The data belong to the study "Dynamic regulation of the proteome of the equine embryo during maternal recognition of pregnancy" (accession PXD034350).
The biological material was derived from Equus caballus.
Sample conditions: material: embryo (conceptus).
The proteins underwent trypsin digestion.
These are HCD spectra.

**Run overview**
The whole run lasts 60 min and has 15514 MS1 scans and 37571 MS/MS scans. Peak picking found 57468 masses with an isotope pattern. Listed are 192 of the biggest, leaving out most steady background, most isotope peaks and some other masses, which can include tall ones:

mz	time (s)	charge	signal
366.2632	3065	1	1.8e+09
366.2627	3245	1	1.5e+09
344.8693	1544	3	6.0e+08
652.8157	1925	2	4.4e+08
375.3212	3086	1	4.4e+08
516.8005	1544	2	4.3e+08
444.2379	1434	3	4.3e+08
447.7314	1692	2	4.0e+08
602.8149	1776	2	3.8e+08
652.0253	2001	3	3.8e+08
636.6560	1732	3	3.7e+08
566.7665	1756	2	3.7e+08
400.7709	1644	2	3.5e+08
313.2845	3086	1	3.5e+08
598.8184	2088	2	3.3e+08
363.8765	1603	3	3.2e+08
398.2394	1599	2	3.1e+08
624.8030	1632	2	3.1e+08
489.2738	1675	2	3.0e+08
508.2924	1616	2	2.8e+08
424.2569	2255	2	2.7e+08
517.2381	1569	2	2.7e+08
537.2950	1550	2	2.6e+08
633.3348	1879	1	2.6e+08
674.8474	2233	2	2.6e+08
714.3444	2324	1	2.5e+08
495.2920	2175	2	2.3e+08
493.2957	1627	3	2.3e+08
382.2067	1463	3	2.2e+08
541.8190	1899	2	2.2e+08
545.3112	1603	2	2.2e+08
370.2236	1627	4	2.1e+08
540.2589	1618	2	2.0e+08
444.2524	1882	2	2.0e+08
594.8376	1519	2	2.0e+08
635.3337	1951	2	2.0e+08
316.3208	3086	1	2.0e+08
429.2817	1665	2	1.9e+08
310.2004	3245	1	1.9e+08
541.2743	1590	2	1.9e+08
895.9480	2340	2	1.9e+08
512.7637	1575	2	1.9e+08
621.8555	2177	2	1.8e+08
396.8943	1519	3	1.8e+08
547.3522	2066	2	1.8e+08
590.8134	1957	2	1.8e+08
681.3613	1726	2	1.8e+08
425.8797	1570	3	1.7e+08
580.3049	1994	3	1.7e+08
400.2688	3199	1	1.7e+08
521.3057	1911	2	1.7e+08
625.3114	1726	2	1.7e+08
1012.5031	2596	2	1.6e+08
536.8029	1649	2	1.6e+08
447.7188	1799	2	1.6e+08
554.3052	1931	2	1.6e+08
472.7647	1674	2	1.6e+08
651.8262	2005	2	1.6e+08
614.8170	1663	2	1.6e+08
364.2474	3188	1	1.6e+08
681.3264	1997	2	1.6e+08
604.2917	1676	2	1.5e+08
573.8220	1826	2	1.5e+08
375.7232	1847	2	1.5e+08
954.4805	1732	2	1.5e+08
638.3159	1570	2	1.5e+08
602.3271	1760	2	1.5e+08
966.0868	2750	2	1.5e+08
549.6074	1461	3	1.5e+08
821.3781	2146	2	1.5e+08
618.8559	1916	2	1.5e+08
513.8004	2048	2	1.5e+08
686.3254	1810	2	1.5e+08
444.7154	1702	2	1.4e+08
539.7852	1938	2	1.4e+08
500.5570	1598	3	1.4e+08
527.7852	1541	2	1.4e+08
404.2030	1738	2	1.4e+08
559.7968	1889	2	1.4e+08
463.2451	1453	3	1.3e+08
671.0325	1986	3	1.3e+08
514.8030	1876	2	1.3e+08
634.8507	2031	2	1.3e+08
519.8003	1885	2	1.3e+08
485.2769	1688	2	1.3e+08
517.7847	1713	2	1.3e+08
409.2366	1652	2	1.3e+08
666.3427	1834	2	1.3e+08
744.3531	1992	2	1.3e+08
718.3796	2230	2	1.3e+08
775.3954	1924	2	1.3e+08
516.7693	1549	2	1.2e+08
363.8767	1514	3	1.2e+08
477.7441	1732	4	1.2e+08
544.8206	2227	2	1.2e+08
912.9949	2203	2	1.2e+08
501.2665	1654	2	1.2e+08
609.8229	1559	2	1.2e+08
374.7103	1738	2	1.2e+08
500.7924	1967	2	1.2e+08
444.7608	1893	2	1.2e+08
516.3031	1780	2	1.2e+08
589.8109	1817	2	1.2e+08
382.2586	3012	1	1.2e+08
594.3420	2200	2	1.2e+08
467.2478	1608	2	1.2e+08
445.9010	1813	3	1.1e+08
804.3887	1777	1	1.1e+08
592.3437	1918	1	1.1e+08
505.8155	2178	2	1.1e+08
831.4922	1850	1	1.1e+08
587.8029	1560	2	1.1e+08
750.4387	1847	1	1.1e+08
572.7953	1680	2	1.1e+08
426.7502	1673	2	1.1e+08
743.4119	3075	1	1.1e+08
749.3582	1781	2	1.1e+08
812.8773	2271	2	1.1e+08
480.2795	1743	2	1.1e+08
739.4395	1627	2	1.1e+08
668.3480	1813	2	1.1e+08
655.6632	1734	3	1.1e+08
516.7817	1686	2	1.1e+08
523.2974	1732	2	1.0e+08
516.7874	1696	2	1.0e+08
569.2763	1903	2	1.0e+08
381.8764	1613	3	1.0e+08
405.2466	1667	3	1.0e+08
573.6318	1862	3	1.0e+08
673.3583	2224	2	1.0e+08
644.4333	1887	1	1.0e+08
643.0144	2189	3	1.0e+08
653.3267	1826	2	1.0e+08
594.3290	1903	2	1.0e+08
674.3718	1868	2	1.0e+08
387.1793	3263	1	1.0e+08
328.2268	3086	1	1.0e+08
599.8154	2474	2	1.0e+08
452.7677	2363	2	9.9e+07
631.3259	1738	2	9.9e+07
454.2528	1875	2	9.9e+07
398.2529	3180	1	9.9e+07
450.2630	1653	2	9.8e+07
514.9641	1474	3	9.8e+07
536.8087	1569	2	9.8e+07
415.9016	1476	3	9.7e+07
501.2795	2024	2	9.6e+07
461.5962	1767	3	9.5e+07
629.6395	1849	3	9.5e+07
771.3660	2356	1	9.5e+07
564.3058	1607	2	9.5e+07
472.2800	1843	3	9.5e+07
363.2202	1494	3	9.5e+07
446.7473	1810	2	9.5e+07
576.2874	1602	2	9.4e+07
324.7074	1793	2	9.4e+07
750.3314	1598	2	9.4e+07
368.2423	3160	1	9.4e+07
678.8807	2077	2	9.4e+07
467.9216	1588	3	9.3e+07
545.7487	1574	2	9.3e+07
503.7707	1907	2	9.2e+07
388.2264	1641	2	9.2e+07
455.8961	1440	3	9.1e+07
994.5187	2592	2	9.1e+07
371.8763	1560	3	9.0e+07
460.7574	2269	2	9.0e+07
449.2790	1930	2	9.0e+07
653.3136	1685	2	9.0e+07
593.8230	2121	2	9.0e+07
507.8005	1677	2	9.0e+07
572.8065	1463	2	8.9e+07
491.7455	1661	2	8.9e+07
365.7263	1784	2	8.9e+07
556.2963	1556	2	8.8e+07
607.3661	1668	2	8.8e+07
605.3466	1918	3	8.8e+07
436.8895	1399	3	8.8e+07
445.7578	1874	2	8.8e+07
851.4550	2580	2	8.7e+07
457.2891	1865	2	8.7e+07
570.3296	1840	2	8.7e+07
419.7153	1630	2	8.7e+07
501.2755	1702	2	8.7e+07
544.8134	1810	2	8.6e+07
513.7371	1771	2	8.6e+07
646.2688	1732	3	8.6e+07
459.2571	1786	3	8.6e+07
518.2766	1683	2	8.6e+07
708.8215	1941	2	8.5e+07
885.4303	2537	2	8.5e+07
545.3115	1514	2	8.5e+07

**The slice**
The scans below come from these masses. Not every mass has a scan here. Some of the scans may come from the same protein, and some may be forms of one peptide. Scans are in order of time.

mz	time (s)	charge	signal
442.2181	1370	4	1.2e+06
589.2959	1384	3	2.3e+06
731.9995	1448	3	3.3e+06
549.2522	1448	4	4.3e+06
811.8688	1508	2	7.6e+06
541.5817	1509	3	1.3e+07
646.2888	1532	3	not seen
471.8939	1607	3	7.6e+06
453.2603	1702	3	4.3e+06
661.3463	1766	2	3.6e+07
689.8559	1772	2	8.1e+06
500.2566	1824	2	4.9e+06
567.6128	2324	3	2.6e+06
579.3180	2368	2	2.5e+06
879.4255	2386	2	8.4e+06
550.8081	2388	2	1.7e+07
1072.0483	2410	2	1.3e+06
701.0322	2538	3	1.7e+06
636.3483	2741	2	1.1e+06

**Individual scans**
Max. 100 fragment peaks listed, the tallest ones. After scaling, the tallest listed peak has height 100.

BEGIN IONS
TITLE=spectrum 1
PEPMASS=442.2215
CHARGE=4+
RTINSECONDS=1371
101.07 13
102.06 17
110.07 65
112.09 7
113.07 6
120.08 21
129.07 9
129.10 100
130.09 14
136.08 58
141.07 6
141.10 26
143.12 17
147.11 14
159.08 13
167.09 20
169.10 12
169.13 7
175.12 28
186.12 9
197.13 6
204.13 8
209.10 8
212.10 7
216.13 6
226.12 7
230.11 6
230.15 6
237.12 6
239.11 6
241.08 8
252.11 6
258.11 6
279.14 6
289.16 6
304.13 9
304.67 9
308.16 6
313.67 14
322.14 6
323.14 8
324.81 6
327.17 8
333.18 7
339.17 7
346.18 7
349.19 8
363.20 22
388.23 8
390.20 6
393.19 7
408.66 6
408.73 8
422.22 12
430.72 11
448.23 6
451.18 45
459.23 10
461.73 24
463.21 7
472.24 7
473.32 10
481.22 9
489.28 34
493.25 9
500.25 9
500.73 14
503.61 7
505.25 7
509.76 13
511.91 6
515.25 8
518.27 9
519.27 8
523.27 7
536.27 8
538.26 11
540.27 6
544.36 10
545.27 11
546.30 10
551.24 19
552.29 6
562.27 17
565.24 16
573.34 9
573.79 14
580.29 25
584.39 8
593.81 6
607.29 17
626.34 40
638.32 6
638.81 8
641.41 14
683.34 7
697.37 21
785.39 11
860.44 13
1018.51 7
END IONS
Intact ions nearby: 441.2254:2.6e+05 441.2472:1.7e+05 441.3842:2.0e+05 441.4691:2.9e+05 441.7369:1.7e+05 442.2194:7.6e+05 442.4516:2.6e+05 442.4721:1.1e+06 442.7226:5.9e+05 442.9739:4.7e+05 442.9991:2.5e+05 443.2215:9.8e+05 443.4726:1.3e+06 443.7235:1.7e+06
Leading candidate: VQH[Carbamidomethyl]ASPAGTYAHTVNR
Chance of being right: 0.40
Alternatives: [Carbamidomethyl]-VQHASPAGTYAHTVNR (0.30)
Peaks accounted for (top candidate): 101.07 (immonium Q), 110.07 (immonium H), 112.09 (immonium R-NH3), 136.08 (immonium Y), 175.12 (y1), 212.10 (internal-AGT-H2O), 226.12 (internal-PAG), 230.11 (internal-AGT), 289.16 (y2), 304.13 (internal-GTY-H2O), 304.67 (y5-H2O 2+), 313.67 (y5 2+), 322.14 (internal-GTY), 327.17 (internal-ASPA), 339.17 (b6 2+), 349.19 (y6 2+), 388.23 (y3), 422.22 (b3), 430.72 (y7 2+), 481.22 (internal-QH[Carbamidomethyl]AS), 489.28 (y4), 493.25 (b4), 509.76 (y9 2+), 536.27 (y10-H2O 2+), 545.27 (y10 2+), 552.29 (a5), 562.27 (b5-H2O), 580.29 (b5), 626.34 (y5), 697.37 (y6), 860.44 (y7), 1018.51 (y9)

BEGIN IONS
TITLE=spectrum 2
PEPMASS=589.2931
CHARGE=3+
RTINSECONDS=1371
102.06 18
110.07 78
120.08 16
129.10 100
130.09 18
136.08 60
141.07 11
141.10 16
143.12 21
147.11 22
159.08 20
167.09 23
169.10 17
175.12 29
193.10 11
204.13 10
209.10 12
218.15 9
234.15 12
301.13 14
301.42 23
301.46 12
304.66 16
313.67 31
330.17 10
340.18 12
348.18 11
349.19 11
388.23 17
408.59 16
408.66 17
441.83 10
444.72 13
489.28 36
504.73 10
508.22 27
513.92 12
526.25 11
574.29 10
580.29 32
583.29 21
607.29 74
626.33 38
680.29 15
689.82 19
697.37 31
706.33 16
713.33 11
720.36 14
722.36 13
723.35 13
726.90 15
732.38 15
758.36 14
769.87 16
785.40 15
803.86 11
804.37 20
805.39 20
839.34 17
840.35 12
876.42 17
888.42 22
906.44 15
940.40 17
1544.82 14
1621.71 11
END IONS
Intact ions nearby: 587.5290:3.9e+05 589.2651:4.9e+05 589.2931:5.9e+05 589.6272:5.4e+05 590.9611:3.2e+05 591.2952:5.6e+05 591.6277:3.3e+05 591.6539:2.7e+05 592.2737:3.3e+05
Leading candidate: VQH[Carbamidomethyl]ASPAGTYAHTVNR
Chance of being right: 0.65
Peaks accounted for: 110.07 (immonium H), 136.08 (immonium Y), 175.12 (y1), 304.66 (y5-H2O 2+), 313.67 (y5 2+), 330.17 (b6-H2O 2+), 340.18 (y6-H2O 2+), 349.19 (y6 2+), 388.23 (y3), 444.72 (b9-H2O 2+), 489.28 (y4), 526.25 (b10-H2O 2+), 580.29 (b5), 583.29 (precursor-H2O 3+), 626.33 (y5), 689.82 (b13 2+), 697.37 (y6), 769.87 (y14 2+), 805.39 (b8), 888.42 (b9-H2O), 906.44 (b9)

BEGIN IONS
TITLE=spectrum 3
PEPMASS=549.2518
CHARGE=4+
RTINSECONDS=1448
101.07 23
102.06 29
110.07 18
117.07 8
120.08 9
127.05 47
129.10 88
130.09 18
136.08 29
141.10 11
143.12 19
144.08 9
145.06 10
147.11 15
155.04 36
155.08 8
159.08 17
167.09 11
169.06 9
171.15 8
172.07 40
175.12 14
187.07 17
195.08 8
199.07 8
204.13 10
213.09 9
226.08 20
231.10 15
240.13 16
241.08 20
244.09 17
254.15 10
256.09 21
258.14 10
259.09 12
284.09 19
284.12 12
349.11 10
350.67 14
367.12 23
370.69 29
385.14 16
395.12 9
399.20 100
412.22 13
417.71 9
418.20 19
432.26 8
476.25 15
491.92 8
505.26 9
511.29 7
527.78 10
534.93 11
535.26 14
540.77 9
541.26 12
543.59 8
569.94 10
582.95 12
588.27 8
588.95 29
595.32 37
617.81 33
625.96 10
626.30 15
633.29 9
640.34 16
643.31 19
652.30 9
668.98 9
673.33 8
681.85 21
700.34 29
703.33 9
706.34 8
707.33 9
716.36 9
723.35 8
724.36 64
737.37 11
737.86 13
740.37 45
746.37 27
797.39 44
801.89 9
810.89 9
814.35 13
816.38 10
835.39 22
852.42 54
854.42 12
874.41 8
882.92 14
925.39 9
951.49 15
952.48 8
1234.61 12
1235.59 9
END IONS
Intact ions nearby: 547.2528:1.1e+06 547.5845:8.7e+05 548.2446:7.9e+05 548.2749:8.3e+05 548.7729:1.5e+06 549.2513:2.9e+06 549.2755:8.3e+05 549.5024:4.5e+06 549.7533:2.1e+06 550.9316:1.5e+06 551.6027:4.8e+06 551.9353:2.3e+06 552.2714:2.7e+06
Leading candidate: GNEEGSEEKGPEVQEYREK
Chance of being right: 0.99
Peaks accounted for: 101.07 (immonium Q), 102.06 (immonium E), 129.10 (y1-H2O), 130.09 (y1-NH3), 136.08 (immonium Y), 144.08 (a2), 147.11 (y1), 155.04 (b2-NH3), 172.07 (b2), 258.14 (y2-H2O), 284.09 (b3-NH3), 284.12 (internal-GPE), 412.22 (internal-EKGP), 417.71 (y6-H2O 2+), 418.20 (y6-NH3 2+), 432.26 (y3), 476.25 (y7 2+), 540.77 (y8 2+), 541.26 (y8 2+ isotope), 569.94 (y14 3+), 588.95 (y15 3+), 595.32 (y4), 617.81 (y10 2+), 673.33 (y11-NH3 2+), 681.85 (y11 2+), 706.34 (y5-H2O), 707.33 (y5-NH3), 724.36 (y5), 737.37 (y12-H2O 2+), 737.86 (y12-NH3 2+), 746.37 (y12 2+), 801.89 (y13-H2O 2+), 810.89 (y13 2+), 835.39 (y6-NH3), 852.42 (y6), 854.42 (y14 2+), 874.41 (y15-NH3 2+), 882.92 (y15 2+), 951.49 (y7), 1234.61 (y10)

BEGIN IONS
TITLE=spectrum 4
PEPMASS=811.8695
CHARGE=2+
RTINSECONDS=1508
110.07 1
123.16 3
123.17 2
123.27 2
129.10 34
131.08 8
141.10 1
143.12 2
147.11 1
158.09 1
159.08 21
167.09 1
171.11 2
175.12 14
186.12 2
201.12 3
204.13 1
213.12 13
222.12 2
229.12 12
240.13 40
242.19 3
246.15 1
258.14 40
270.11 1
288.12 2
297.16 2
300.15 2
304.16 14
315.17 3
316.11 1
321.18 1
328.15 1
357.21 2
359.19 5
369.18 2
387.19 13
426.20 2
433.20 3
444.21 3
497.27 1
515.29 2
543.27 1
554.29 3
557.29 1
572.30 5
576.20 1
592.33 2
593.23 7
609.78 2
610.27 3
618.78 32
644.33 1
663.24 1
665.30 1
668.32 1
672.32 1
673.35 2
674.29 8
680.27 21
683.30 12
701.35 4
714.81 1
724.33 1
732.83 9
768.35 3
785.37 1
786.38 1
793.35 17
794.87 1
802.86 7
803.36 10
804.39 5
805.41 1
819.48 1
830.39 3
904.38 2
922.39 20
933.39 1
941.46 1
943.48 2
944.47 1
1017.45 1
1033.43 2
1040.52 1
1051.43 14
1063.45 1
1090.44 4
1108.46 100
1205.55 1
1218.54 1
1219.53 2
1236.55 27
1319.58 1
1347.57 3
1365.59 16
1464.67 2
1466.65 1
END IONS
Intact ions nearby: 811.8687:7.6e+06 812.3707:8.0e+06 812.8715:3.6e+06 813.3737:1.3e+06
Leading candidate: SAVEKGEELSC[Carbamidomethyl]EER
Chance of being right: 0.99
Peaks accounted for: 131.08 (a2), 143.12 (internal-AV-CO), 158.09 (y1-NH3), 159.08 (b2), 171.11 (internal-AV), 175.12 (y1), 186.12 (internal-KG), 201.12 (internal-LS), 229.12 (internal-VE), 240.13 (b3-H2O), 258.14 (b3), 297.16 (internal-EKG-H2O), 300.15 (internal-AVE), 304.16 (y2), 315.17 (internal-EKG), 316.11 (internal-GEE), 357.21 (internal-VEK), 359.19 (a4), 369.18 (b4-H2O), 387.19 (b4), 433.20 (y3), 444.21 (internal-EKGE), 497.27 (b5-H2O), 515.29 (b5), 554.29 (b6-H2O), 572.30 (b6), 576.20 (y4-NH3), 593.23 (y4), 609.78 (y10-H2O 2+), 610.27 (y10-NH3 2+), 618.78 (y10 2+), 663.24 (y5-NH3), 673.35 (a7), 674.29 (y11-H2O 2+), 680.27 (y5), 683.30 (y11 2+), 701.35 (b7), 732.83 (y12 2+), 768.35 (y13 2+), 793.35 (y6), 802.86 (precursor-H2O 2+), 803.36 (precursor-NH3 2+), 830.39 (b8), 904.38 (y7-H2O), 922.39 (y7), 1033.43 (y8-H2O), 1051.43 (y8), 1090.44 (y9-H2O), 1108.46 (y9), 1218.54 (y10-H2O), 1219.53 (y10-NH3), 1236.55 (y10), 1319.58 (b12), 1347.57 (y11-H2O), 1365.59 (y11), 1464.67 (y12)

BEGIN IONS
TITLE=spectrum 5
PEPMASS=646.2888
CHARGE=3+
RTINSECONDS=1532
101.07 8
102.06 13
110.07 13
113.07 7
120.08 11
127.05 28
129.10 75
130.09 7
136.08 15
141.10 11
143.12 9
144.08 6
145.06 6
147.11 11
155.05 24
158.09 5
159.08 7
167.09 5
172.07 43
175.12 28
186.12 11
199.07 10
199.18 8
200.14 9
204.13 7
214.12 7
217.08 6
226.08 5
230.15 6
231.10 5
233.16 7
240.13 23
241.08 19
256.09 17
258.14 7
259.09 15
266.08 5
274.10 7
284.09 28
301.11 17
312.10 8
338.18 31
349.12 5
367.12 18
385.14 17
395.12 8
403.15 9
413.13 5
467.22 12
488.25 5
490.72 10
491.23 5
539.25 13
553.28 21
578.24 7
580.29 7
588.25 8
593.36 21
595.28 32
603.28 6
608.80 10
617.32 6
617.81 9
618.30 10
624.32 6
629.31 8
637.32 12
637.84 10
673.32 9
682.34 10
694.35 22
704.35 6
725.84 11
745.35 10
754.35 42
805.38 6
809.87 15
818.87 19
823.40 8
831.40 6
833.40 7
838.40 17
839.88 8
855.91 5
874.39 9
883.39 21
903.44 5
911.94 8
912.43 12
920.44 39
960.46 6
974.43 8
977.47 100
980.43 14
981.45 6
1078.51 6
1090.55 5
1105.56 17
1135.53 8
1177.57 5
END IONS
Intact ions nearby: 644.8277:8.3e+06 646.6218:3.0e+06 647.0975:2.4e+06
Against scan 3, this peptide measures about 257.13 Da lighter. Shared peaks include scan 3's b2. Shifted by that mass: that scan's y3 to 175.12 (y1 here), y4 to 338.18 (y2 here), y5 to 467.22 (y3 here), y6 to 595.28 (y4 here), y7 to 694.35 (y5 here).
Leading candidate: GNEEGSEEKGPEVQEYR
Chance of being right: 0.99
Peaks accounted for: 101.07 (immonium Q), 102.06 (immonium E), 127.05 (internal-GS-H2O), 136.08 (immonium Y), 144.08 (a2), 145.06 (internal-GS), 155.05 (b2-NH3), 158.09 (y1-NH3), 172.07 (b2), 175.12 (y1), 186.12 (internal-KG), 199.07 (internal-SE-H2O), 217.08 (internal-SE), 231.10 (internal-EE-CO), 241.08 (internal-EE-H2O), 256.09 (internal-EGS-H2O), 259.09 (internal-EE), 274.10 (internal-EGS), 284.09 (b3-NH3), 301.11 (b3), 338.18 (y2), 413.13 (b4-NH3), 467.22 (y3), 553.28 (y9 2+), 595.28 (y4), 608.80 (y10-H2O 2+), 617.81 (y10 2+), 673.32 (y11-H2O 2+), 694.35 (y5), 725.84 (y12 2+), 745.35 (y13-H2O 2+), 754.35 (y13 2+), 805.38 (y6-H2O), 809.87 (y14-H2O 2+), 818.87 (y14 2+), 823.40 (y6), 874.39 (y15-H2O 2+), 920.44 (y7), 977.47 (y8), 1105.56 (y9)

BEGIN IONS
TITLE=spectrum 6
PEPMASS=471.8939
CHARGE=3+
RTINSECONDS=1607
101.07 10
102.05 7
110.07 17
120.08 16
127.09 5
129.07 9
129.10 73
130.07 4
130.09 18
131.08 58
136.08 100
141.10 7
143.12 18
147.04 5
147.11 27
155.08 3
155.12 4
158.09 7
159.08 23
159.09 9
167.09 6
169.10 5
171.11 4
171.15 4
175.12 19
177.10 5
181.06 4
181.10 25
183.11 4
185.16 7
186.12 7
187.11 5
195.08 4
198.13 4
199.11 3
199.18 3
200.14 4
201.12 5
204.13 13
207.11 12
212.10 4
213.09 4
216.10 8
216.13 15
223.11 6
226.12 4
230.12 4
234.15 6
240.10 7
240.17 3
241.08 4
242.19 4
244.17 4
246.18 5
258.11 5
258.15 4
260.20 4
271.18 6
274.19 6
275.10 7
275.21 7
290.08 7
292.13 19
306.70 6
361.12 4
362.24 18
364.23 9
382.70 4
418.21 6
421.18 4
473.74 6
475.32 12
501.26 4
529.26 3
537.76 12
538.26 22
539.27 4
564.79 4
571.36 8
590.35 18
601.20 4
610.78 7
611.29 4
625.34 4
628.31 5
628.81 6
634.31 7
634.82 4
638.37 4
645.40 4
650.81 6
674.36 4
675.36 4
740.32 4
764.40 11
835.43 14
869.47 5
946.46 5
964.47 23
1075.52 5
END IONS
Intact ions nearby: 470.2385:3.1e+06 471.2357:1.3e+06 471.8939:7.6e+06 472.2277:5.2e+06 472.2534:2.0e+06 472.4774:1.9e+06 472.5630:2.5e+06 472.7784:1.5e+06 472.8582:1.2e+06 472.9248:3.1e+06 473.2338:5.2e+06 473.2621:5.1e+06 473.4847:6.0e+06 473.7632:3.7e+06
Leading candidate: no confident match

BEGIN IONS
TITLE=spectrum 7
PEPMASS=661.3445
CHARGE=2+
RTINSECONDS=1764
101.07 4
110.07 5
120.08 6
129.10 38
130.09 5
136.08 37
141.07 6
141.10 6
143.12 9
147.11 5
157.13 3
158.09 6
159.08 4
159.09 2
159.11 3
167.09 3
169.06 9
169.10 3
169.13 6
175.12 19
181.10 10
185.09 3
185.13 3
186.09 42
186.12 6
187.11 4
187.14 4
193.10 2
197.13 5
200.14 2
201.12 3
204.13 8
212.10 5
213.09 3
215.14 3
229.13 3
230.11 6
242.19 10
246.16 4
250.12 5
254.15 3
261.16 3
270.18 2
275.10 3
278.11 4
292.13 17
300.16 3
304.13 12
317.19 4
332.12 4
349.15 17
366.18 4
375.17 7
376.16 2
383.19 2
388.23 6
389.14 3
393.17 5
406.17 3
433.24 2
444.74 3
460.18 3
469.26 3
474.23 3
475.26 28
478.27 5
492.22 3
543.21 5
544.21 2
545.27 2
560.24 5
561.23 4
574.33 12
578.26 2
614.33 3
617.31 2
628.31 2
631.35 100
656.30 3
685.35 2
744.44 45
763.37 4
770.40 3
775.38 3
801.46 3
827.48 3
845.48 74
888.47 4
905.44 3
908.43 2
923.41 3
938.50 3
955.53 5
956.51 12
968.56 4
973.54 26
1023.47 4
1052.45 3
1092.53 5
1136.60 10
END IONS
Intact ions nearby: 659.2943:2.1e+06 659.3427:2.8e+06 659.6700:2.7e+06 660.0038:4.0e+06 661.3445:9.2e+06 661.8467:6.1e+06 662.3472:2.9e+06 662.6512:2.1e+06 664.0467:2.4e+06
Leading candidate: ANYQTIGVSAAAR
Chance of being right: 0.99
Peaks accounted for: 101.07 (immonium Q), 136.08 (immonium Y), 141.07 (internal-SA-H2O), 158.09 (a2), 159.08 (internal-SA), 159.11 (internal-VS-CO), 169.06 (b2-NH3), 169.10 (internal-VS-H2O), 175.12 (y1), 186.09 (b2), 187.11 (internal-VS), 187.14 (internal-TI-CO), 197.13 (internal-TI-H2O), 212.10 (internal-QT-H2O), 215.14 (internal-TI), 229.13 (y2-NH3), 230.11 (internal-QT), 246.16 (y2), 250.12 (internal-NY-CO), 270.18 (internal-IGV), 278.11 (internal-NY), 292.13 (internal-YQ), 300.16 (y3-NH3), 317.19 (y3), 332.12 (b3-NH3), 349.15 (b3), 375.17 (internal-YQT-H2O), 388.23 (y4), 393.17 (internal-YQT), 406.17 (internal-NYQ), 460.18 (b4-NH3), 475.26 (y5), 478.27 (y10-H2O 2+), 560.24 (b5-H2O), 561.23 (b5-NH3), 574.33 (y6), 578.26 (b5), 614.33 (y7-NH3), 617.31 (y12-NH3 2+), 631.35 (y7), 744.44 (y8), 845.48 (y9), 955.53 (y10-H2O), 956.51 (y10-NH3), 973.54 (y10), 1136.60 (y11)

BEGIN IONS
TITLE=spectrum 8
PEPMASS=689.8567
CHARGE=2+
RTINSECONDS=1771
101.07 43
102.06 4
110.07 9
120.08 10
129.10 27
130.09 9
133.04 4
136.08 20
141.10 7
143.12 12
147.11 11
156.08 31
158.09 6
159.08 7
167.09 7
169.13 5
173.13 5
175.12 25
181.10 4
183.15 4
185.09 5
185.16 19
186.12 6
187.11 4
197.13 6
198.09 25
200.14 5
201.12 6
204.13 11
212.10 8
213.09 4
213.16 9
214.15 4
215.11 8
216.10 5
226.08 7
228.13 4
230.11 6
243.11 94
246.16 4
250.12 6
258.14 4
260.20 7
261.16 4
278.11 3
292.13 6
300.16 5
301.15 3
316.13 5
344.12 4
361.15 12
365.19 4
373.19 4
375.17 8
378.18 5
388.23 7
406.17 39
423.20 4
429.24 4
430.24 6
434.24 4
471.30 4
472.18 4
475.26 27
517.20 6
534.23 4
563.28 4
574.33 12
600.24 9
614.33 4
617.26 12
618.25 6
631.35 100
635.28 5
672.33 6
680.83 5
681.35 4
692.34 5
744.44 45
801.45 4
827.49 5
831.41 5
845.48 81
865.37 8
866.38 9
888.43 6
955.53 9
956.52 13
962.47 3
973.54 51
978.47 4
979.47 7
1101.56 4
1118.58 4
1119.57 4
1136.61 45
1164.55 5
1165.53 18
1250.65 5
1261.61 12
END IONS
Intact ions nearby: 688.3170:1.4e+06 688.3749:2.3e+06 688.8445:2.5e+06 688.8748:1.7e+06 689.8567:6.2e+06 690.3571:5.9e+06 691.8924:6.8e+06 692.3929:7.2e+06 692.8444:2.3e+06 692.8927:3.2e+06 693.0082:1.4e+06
Compared with scan 7, the neutral mass is about 57.02 Da heavier. Shared peaks include that scan's y4, y5, y6, y7, y8, y9, y10 and y11. Shifted by that mass: scan 7's b2 to 243.11, b3 to 406.17, b5 to 635.28.
Leading candidate: [Carbamidomethyl]-ANYQTIGVSAAAR
Chance of being right: 0.75
Peaks accounted for: 101.07 (a1), 136.08 (immonium Y), 158.09 (y1-NH3), 159.08 (internal-SA), 175.12 (y1), 187.11 (internal-VS), 212.10 (internal-QT-H2O), 215.11 (a2), 226.08 (b2-NH3), 230.11 (internal-QT), 243.11 (b2), 246.16 (y2), 250.12 (internal-NY-CO), 258.14 (internal-VSA), 278.11 (internal-NY), 292.13 (internal-YQ), 378.18 (a3), 388.23 (y4), 406.17 (b3), 475.26 (y5), 517.20 (b4-NH3), 534.23 (b4), 574.33 (y6), 617.26 (b5-H2O), 618.25 (b5-NH3), 631.35 (y7), 635.28 (b5), 681.35 (precursor-NH3 2+), 744.44 (y8), 845.48 (y9), 955.53 (y10-H2O), 956.52 (y10-NH3), 973.54 (y10), 1119.57 (y11-NH3), 1136.61 (y11), 1250.65 (y12)

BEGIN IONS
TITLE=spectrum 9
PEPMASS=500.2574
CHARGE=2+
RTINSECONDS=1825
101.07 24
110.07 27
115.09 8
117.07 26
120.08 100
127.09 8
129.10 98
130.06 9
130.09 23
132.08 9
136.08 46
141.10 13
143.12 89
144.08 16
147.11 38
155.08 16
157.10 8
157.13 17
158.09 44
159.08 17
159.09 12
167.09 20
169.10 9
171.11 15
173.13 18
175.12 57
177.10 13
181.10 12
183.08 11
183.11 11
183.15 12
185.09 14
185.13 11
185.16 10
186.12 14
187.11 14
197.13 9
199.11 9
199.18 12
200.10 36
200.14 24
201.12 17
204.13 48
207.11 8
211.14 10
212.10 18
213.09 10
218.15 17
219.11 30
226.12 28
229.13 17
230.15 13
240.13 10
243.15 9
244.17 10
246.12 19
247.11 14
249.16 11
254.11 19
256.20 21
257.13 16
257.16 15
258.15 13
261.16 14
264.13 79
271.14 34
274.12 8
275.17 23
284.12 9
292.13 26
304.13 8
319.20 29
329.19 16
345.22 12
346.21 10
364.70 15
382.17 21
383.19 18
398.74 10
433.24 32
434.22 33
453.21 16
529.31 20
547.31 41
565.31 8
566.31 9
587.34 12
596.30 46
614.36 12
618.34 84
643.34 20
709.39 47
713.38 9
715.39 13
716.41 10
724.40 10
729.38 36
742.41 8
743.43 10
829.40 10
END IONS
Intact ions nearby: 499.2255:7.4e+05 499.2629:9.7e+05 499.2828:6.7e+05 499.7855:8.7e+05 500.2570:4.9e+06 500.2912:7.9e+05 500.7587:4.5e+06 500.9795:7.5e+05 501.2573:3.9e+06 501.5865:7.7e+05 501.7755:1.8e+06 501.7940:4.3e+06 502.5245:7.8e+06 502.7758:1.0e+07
Leading candidate: [Gln->pyro-Glu]-QAAQALDTAK
Chance of being right: 0.99
Peaks accounted for: 101.07 (immonium Q), 129.10 (y1-H2O), 130.09 (y1-NH3), 147.11 (y1), 155.08 (a2), 183.08 (b2), 200.14 (y2-H2O), 201.12 (y2-NH3), 218.15 (y2), 226.12 (a3), 254.11 (b3), 271.14 (internal-AAQ), 319.20 (y3), 364.70 (y7-H2O 2+), 382.17 (b4), 434.22 (y4), 453.21 (b5), 547.31 (y5), 618.34 (y6), 729.38 (y7-NH3)

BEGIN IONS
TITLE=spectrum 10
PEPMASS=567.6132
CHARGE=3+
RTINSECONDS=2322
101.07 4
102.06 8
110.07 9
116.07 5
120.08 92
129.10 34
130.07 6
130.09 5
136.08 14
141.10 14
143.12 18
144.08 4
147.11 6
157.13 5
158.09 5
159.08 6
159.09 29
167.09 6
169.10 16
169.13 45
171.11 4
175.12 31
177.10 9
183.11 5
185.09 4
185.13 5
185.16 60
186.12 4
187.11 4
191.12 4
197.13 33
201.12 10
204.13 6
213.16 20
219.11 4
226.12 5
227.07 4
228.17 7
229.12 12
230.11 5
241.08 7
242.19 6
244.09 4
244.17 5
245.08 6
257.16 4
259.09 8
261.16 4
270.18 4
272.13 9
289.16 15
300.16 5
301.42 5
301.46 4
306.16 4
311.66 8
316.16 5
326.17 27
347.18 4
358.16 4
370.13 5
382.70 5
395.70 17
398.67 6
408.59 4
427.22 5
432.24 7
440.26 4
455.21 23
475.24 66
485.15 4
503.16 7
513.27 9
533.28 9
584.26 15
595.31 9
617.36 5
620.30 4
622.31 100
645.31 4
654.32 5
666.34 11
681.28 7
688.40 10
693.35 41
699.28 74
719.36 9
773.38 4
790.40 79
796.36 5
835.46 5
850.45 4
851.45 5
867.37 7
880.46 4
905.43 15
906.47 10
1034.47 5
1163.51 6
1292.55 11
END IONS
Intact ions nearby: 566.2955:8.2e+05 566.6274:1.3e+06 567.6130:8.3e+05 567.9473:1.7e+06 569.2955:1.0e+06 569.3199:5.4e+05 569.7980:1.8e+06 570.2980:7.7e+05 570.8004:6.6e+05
Leading candidate: VIPVEEEDPAFWNR
Chance of being right: 0.99
Peaks accounted for: 102.06 (immonium E), 120.08 (immonium F), 141.10 (internal-PA-CO), 158.09 (y1-NH3), 159.09 (immonium W), 169.10 (internal-PA), 169.13 (internal-PV-CO), 175.12 (y1), 185.16 (a2), 191.12 (internal-AF-CO), 197.13 (internal-PV), 201.12 (internal-VE-CO), 213.16 (b2), 219.11 (internal-AF), 227.07 (internal-ED-H2O), 229.12 (internal-VE), 241.08 (internal-EE-H2O), 245.08 (internal-ED), 259.09 (internal-EE), 272.13 (y2-NH3), 289.16 (y2), 311.66 (y4 2+), 316.16 (internal-PAF), 326.17 (internal-PVE), 358.16 (internal-VEE), 395.70 (y6 2+), 455.21 (internal-PVEE), 475.24 (y3), 503.16 (internal-EEED), 584.26 (internal-PVEEE), 622.31 (y4), 693.35 (y5), 699.28 (internal-PVEEED), 773.38 (y6-NH3), 790.40 (y6), 905.43 (y7), 1034.47 (y8), 1163.51 (y9), 1292.55 (y10)

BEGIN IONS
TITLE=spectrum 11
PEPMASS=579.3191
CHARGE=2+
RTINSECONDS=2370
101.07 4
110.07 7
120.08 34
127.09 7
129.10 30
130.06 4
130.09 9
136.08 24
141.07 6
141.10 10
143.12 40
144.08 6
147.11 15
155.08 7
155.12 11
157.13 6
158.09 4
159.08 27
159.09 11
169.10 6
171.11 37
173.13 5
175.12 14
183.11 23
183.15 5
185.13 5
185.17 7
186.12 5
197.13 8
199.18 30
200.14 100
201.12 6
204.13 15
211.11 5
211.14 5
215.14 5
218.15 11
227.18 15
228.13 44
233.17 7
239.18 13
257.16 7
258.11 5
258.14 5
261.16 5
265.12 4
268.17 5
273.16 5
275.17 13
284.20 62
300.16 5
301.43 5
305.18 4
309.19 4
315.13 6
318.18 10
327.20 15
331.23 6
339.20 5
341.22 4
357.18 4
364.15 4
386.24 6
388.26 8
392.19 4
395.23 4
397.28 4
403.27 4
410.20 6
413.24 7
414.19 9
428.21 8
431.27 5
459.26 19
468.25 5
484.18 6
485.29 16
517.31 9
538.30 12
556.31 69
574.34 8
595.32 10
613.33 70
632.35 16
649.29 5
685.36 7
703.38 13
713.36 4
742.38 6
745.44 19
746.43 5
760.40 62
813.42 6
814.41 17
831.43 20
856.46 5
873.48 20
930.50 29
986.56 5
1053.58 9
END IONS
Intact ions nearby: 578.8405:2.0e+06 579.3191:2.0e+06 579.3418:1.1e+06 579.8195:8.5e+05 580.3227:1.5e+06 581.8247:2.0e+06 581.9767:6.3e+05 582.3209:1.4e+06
Leading candidate: NLVQE[Carbamidomethyl]WLAK
Chance of being right: 0.65
Peaks accounted for: 101.07 (immonium Q), 129.10 (y1-H2O), 130.09 (y1-NH3), 147.11 (y1), 159.09 (immonium W), 200.14 (a2), 201.12 (y2-NH3), 211.11 (b2-NH3), 218.15 (y2), 228.13 (b2), 309.19 (b3-H2O), 327.20 (b3), 331.23 (y3), 341.22 (internal-LVQ), 517.31 (y4), 685.36 (y5-H2O), 703.38 (y5), 813.42 (y6-H2O), 814.41 (y6-NH3), 831.43 (y6), 930.50 (y7)

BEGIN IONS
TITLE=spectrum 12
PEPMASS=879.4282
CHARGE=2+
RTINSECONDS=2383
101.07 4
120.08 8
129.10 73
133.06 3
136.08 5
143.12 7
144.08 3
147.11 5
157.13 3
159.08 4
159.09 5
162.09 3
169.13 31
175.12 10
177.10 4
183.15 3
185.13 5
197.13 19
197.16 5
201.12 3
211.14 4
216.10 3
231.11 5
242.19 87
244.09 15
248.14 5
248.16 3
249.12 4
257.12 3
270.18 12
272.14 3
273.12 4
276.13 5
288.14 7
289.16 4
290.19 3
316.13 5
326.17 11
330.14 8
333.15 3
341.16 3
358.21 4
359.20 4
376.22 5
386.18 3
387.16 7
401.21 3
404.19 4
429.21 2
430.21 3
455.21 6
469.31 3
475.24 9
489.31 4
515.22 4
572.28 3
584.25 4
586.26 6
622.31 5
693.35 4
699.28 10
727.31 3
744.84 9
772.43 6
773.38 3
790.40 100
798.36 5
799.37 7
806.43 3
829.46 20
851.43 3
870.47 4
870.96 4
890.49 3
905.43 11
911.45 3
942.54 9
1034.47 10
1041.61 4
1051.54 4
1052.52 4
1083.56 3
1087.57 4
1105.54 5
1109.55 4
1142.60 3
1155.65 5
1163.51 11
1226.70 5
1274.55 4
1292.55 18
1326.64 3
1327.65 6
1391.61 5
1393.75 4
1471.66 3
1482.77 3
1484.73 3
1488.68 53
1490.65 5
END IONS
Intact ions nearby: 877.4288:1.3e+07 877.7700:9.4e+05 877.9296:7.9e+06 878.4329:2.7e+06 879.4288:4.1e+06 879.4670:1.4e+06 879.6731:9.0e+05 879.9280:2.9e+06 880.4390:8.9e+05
Compared with scan 10, the neutral mass is about 57.02 Da heavier. Recurring here: scan 10's y3, y4, y5, y6, y7, y8, y9 and y10. Moved by the same mass: scan 10's b2 to 270.18 (b3 here).
Leading candidate: GVIPVEEEDPAFWNR
Chance of being right: 0.99
Peaks accounted for: 120.08 (immonium F), 129.10 (a2), 159.09 (immonium W), 169.13 (internal-PV-CO), 175.12 (y1), 183.15 (internal-IP-CO), 197.13 (internal-PV), 211.14 (internal-IP), 242.19 (a3), 270.18 (b3), 289.16 (y2), 326.17 (internal-PVE), 455.21 (internal-PVEE), 475.24 (y3), 584.25 (internal-PVEEE), 622.31 (y4), 693.35 (y5), 699.28 (internal-PVEEED), 744.84 (y12 2+), 790.40 (y6), 905.43 (y7), 1034.47 (y8), 1163.51 (y9), 1274.55 (y10-H2O), 1292.55 (y10), 1391.61 (y11), 1471.66 (y12-NH3), 1488.68 (y12)

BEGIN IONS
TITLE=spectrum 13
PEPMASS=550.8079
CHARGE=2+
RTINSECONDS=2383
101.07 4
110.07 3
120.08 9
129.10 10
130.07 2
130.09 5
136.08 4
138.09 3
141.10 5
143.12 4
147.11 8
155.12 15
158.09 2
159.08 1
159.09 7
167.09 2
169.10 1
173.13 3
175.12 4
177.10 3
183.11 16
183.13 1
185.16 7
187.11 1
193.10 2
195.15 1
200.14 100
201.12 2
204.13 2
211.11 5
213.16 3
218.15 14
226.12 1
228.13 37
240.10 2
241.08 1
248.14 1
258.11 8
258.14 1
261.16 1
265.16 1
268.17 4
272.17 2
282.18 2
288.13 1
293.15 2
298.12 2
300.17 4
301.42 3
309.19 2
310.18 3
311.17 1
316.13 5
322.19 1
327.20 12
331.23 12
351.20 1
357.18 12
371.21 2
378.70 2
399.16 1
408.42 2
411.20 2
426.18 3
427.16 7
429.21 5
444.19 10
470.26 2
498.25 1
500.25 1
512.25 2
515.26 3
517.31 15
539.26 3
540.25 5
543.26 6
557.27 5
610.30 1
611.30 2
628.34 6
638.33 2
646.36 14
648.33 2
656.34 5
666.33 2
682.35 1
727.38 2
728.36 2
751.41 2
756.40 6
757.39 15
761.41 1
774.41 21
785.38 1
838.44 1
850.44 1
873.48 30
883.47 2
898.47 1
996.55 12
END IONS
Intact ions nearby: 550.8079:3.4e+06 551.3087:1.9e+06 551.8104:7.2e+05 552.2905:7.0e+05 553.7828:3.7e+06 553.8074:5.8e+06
Leading candidate: NLVQEWLAK
Chance of being right: 0.99
Peaks accounted for: 101.07 (immonium Q), 129.10 (y1-H2O), 130.09 (y1-NH3), 147.11 (y1), 159.09 (immonium W), 185.16 (internal-LV-CO), 200.14 (a2), 201.12 (y2-NH3), 211.11 (b2-NH3), 213.16 (internal-LV), 218.15 (y2), 228.13 (b2), 240.10 (internal-QE-H2O), 258.11 (internal-QE), 272.17 (internal-WL-CO), 288.13 (internal-EW-CO), 298.12 (internal-EW-H2O), 300.17 (internal-WL), 309.19 (b3-H2O), 310.18 (b3-NH3), 316.13 (internal-EW), 327.20 (b3), 331.23 (y3), 357.18 (internal-VQE), 371.21 (internal-WLA), 378.70 (y6-H2O 2+), 411.20 (internal-EWL-H2O), 426.18 (internal-QEW-H2O), 429.21 (internal-EWL), 444.19 (internal-QEW), 470.26 (internal-LVQE), 500.25 (internal-EWLA), 517.31 (y4), 543.26 (internal-VQEW), 557.27 (internal-QEWL), 646.36 (y5), 756.40 (y6-H2O), 757.39 (y6-NH3), 774.41 (y6), 873.48 (y7), 883.47 (b7)

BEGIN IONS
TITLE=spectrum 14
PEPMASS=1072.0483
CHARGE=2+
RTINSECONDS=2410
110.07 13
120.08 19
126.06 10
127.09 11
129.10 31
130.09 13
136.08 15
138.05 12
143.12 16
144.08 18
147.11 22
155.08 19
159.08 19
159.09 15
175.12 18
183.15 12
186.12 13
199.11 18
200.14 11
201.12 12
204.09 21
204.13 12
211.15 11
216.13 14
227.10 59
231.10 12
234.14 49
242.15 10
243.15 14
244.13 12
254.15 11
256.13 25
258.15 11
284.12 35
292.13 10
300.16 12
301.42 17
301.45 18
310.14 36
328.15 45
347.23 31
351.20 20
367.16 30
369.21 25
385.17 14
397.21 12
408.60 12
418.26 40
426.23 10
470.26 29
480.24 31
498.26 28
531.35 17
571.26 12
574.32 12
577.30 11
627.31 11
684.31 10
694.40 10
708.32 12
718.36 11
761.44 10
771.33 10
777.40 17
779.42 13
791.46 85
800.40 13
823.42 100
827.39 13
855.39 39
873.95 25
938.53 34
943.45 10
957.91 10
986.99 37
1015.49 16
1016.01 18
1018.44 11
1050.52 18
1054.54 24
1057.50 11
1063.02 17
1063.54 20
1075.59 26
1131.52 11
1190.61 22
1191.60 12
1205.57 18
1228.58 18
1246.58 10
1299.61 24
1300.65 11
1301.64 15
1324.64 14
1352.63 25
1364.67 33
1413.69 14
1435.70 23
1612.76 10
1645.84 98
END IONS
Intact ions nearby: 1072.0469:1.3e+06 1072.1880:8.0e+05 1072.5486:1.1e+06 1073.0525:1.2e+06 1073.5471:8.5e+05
Leading candidate: unidentified

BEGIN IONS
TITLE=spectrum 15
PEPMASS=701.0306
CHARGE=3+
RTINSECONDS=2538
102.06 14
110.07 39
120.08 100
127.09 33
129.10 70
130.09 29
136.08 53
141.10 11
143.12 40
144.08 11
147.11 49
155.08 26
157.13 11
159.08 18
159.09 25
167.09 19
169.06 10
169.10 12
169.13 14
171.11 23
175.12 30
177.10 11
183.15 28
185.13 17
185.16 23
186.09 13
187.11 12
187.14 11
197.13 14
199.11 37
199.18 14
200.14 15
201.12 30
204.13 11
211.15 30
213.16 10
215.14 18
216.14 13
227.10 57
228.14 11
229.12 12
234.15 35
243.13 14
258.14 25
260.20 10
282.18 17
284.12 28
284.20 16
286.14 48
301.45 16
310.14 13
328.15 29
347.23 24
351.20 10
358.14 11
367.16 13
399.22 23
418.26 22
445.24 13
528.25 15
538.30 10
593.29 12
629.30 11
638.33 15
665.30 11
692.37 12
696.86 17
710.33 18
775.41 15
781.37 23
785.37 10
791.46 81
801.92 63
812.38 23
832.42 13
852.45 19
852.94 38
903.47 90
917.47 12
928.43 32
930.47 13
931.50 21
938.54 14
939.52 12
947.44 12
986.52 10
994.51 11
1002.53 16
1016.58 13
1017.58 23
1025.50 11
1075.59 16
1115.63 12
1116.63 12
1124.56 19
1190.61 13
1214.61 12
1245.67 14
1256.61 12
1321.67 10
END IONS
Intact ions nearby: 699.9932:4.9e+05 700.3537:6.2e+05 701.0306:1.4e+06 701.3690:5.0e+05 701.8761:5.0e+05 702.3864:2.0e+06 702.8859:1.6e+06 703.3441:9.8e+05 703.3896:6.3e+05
Leading candidate: LGPETPLAMDHFPYLALSK with an M+1 precursor
Chance of being right: 0.99
Peaks accounted for: 102.06 (immonium E), 110.07 (immonium H), 120.08 (immonium F), 129.10 (y1-H2O), 130.09 (y1-NH3), 136.08 (immonium Y), 143.12 (a2), 147.11 (y1), 171.11 (b2), 201.12 (y4-NH3 2+), 216.14 (y2-H2O), 234.15 (y2), 282.18 (internal-PLA), 284.12 (internal-GPE), 310.14 (internal-PET-H2O), 328.15 (internal-PET), 347.23 (y3), 418.26 (y4), 445.24 (internal-PYLA), 528.25 (internal-PLAMD), 538.30 (y9 2+), 696.86 (y12 2+), 785.37 (b14 2+), 791.46 (y7), 801.92 (y14 2+), 852.45 (y15 2+), 852.94 (y15 2+ isotope), 938.54 (y8), 1025.50 (b10), 1075.59 (y9), 1190.61 (y10), 1321.67 (y11)

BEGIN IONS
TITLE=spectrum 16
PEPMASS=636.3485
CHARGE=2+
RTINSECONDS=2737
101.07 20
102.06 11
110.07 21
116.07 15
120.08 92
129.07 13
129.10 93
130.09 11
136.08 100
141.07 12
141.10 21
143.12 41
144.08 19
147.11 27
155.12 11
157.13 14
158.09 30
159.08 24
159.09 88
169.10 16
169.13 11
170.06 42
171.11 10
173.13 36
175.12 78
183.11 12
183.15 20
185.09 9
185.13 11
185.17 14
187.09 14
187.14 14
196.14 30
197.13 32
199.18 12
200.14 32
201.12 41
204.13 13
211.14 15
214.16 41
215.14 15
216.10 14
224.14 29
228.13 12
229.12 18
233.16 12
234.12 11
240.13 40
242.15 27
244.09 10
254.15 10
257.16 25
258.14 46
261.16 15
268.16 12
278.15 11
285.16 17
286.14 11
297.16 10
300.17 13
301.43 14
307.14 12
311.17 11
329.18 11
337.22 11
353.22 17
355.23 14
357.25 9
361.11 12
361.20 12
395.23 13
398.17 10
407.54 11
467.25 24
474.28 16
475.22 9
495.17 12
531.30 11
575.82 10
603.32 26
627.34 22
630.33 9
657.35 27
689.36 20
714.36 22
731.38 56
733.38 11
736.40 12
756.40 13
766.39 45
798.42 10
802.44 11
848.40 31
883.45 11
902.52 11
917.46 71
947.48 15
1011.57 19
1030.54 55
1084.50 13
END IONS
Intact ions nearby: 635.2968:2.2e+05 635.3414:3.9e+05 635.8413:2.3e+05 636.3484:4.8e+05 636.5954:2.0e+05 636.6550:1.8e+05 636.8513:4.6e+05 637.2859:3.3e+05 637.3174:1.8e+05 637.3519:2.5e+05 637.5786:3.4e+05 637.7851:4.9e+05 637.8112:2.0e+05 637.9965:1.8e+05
Leading candidate: QLLWQELWR
Chance of being right: 0.99
Peaks accounted for: 101.07 (a1), 102.06 (immonium E), 158.09 (y1-NH3), 159.09 (immonium W), 175.12 (y1), 214.16 (a2), 224.14 (b2-H2O), 242.15 (b2), 337.22 (b3-H2O), 355.23 (b3), 361.20 (y2), 474.28 (y3), 603.32 (y4), 627.34 (precursor-H2O 2+), 714.36 (y5-NH3), 731.38 (y5), 798.42 (b6), 917.46 (y6), 1030.54 (y7)

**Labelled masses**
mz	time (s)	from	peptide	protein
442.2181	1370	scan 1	VQH[Carbamidomethyl]ASPAGTYAHTVNR (only a guess)	Alkaline phosphatase (F6V551), if the peptide is right
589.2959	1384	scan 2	VQH[Carbamidomethyl]ASPAGTYAHTVNR (uncertain)	Alkaline phosphatase (F6V551), if the peptide is right
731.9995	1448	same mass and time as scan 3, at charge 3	GNEEGSEEKGPEVQEYREK	SFN
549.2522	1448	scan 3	GNEEGSEEKGPEVQEYREK	SFN
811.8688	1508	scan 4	SAVEKGEELSC[Carbamidomethyl]EER	SFN
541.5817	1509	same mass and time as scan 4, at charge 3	SAVEKGEELSC[Carbamidomethyl]EER	SFN
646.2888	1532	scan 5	GNEEGSEEKGPEVQEYR	SFN
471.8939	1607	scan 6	unknown	-
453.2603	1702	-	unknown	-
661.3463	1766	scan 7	ANYQTIGVSAAAR	Alkaline phosphatase (F6V551)
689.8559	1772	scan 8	[Carbamidomethyl]-ANYQTIGVSAAAR (uncertain)	Alkaline phosphatase (F6V551), if the peptide is right
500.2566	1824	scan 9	[Gln->pyro-Glu]-QAAQALDTAK	Alkaline phosphatase (F6V551)
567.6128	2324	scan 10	VIPVEEEDPAFWNR	Alkaline phosphatase (F6V551)
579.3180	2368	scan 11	NLVQE[Carbamidomethyl]WLAK (uncertain)	Alkaline phosphatase (F6V551), if the peptide is right
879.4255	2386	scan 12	GVIPVEEEDPAFWNR	Alkaline phosphatase (F6V551)
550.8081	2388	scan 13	NLVQEWLAK	Alkaline phosphatase (F6V551)
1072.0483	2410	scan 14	unknown	-
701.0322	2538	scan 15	LGPETPLAMDHFPYLALSK with an M+1 precursor	Alkaline phosphatase (F6V551)
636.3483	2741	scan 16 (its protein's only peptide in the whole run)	QLLWQELWR	PRODH (rests on one peptide)

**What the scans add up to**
- Scans 3, 4 and 5: 3 peptides of Palmitoyltransferase (SFN, F7CIM1). These scans cover residues 266-279 and 307-325 of its 486 residues.
- Scans 7, 9, 10, 12, 13 and 15: 6 peptides of Alkaline phosphatase (F6V551). These scans cover residues 76-100, 139-157, 181-193 and 308-316 of its 596 residues. Scans 1, 2, 8 and 11 may belong here too.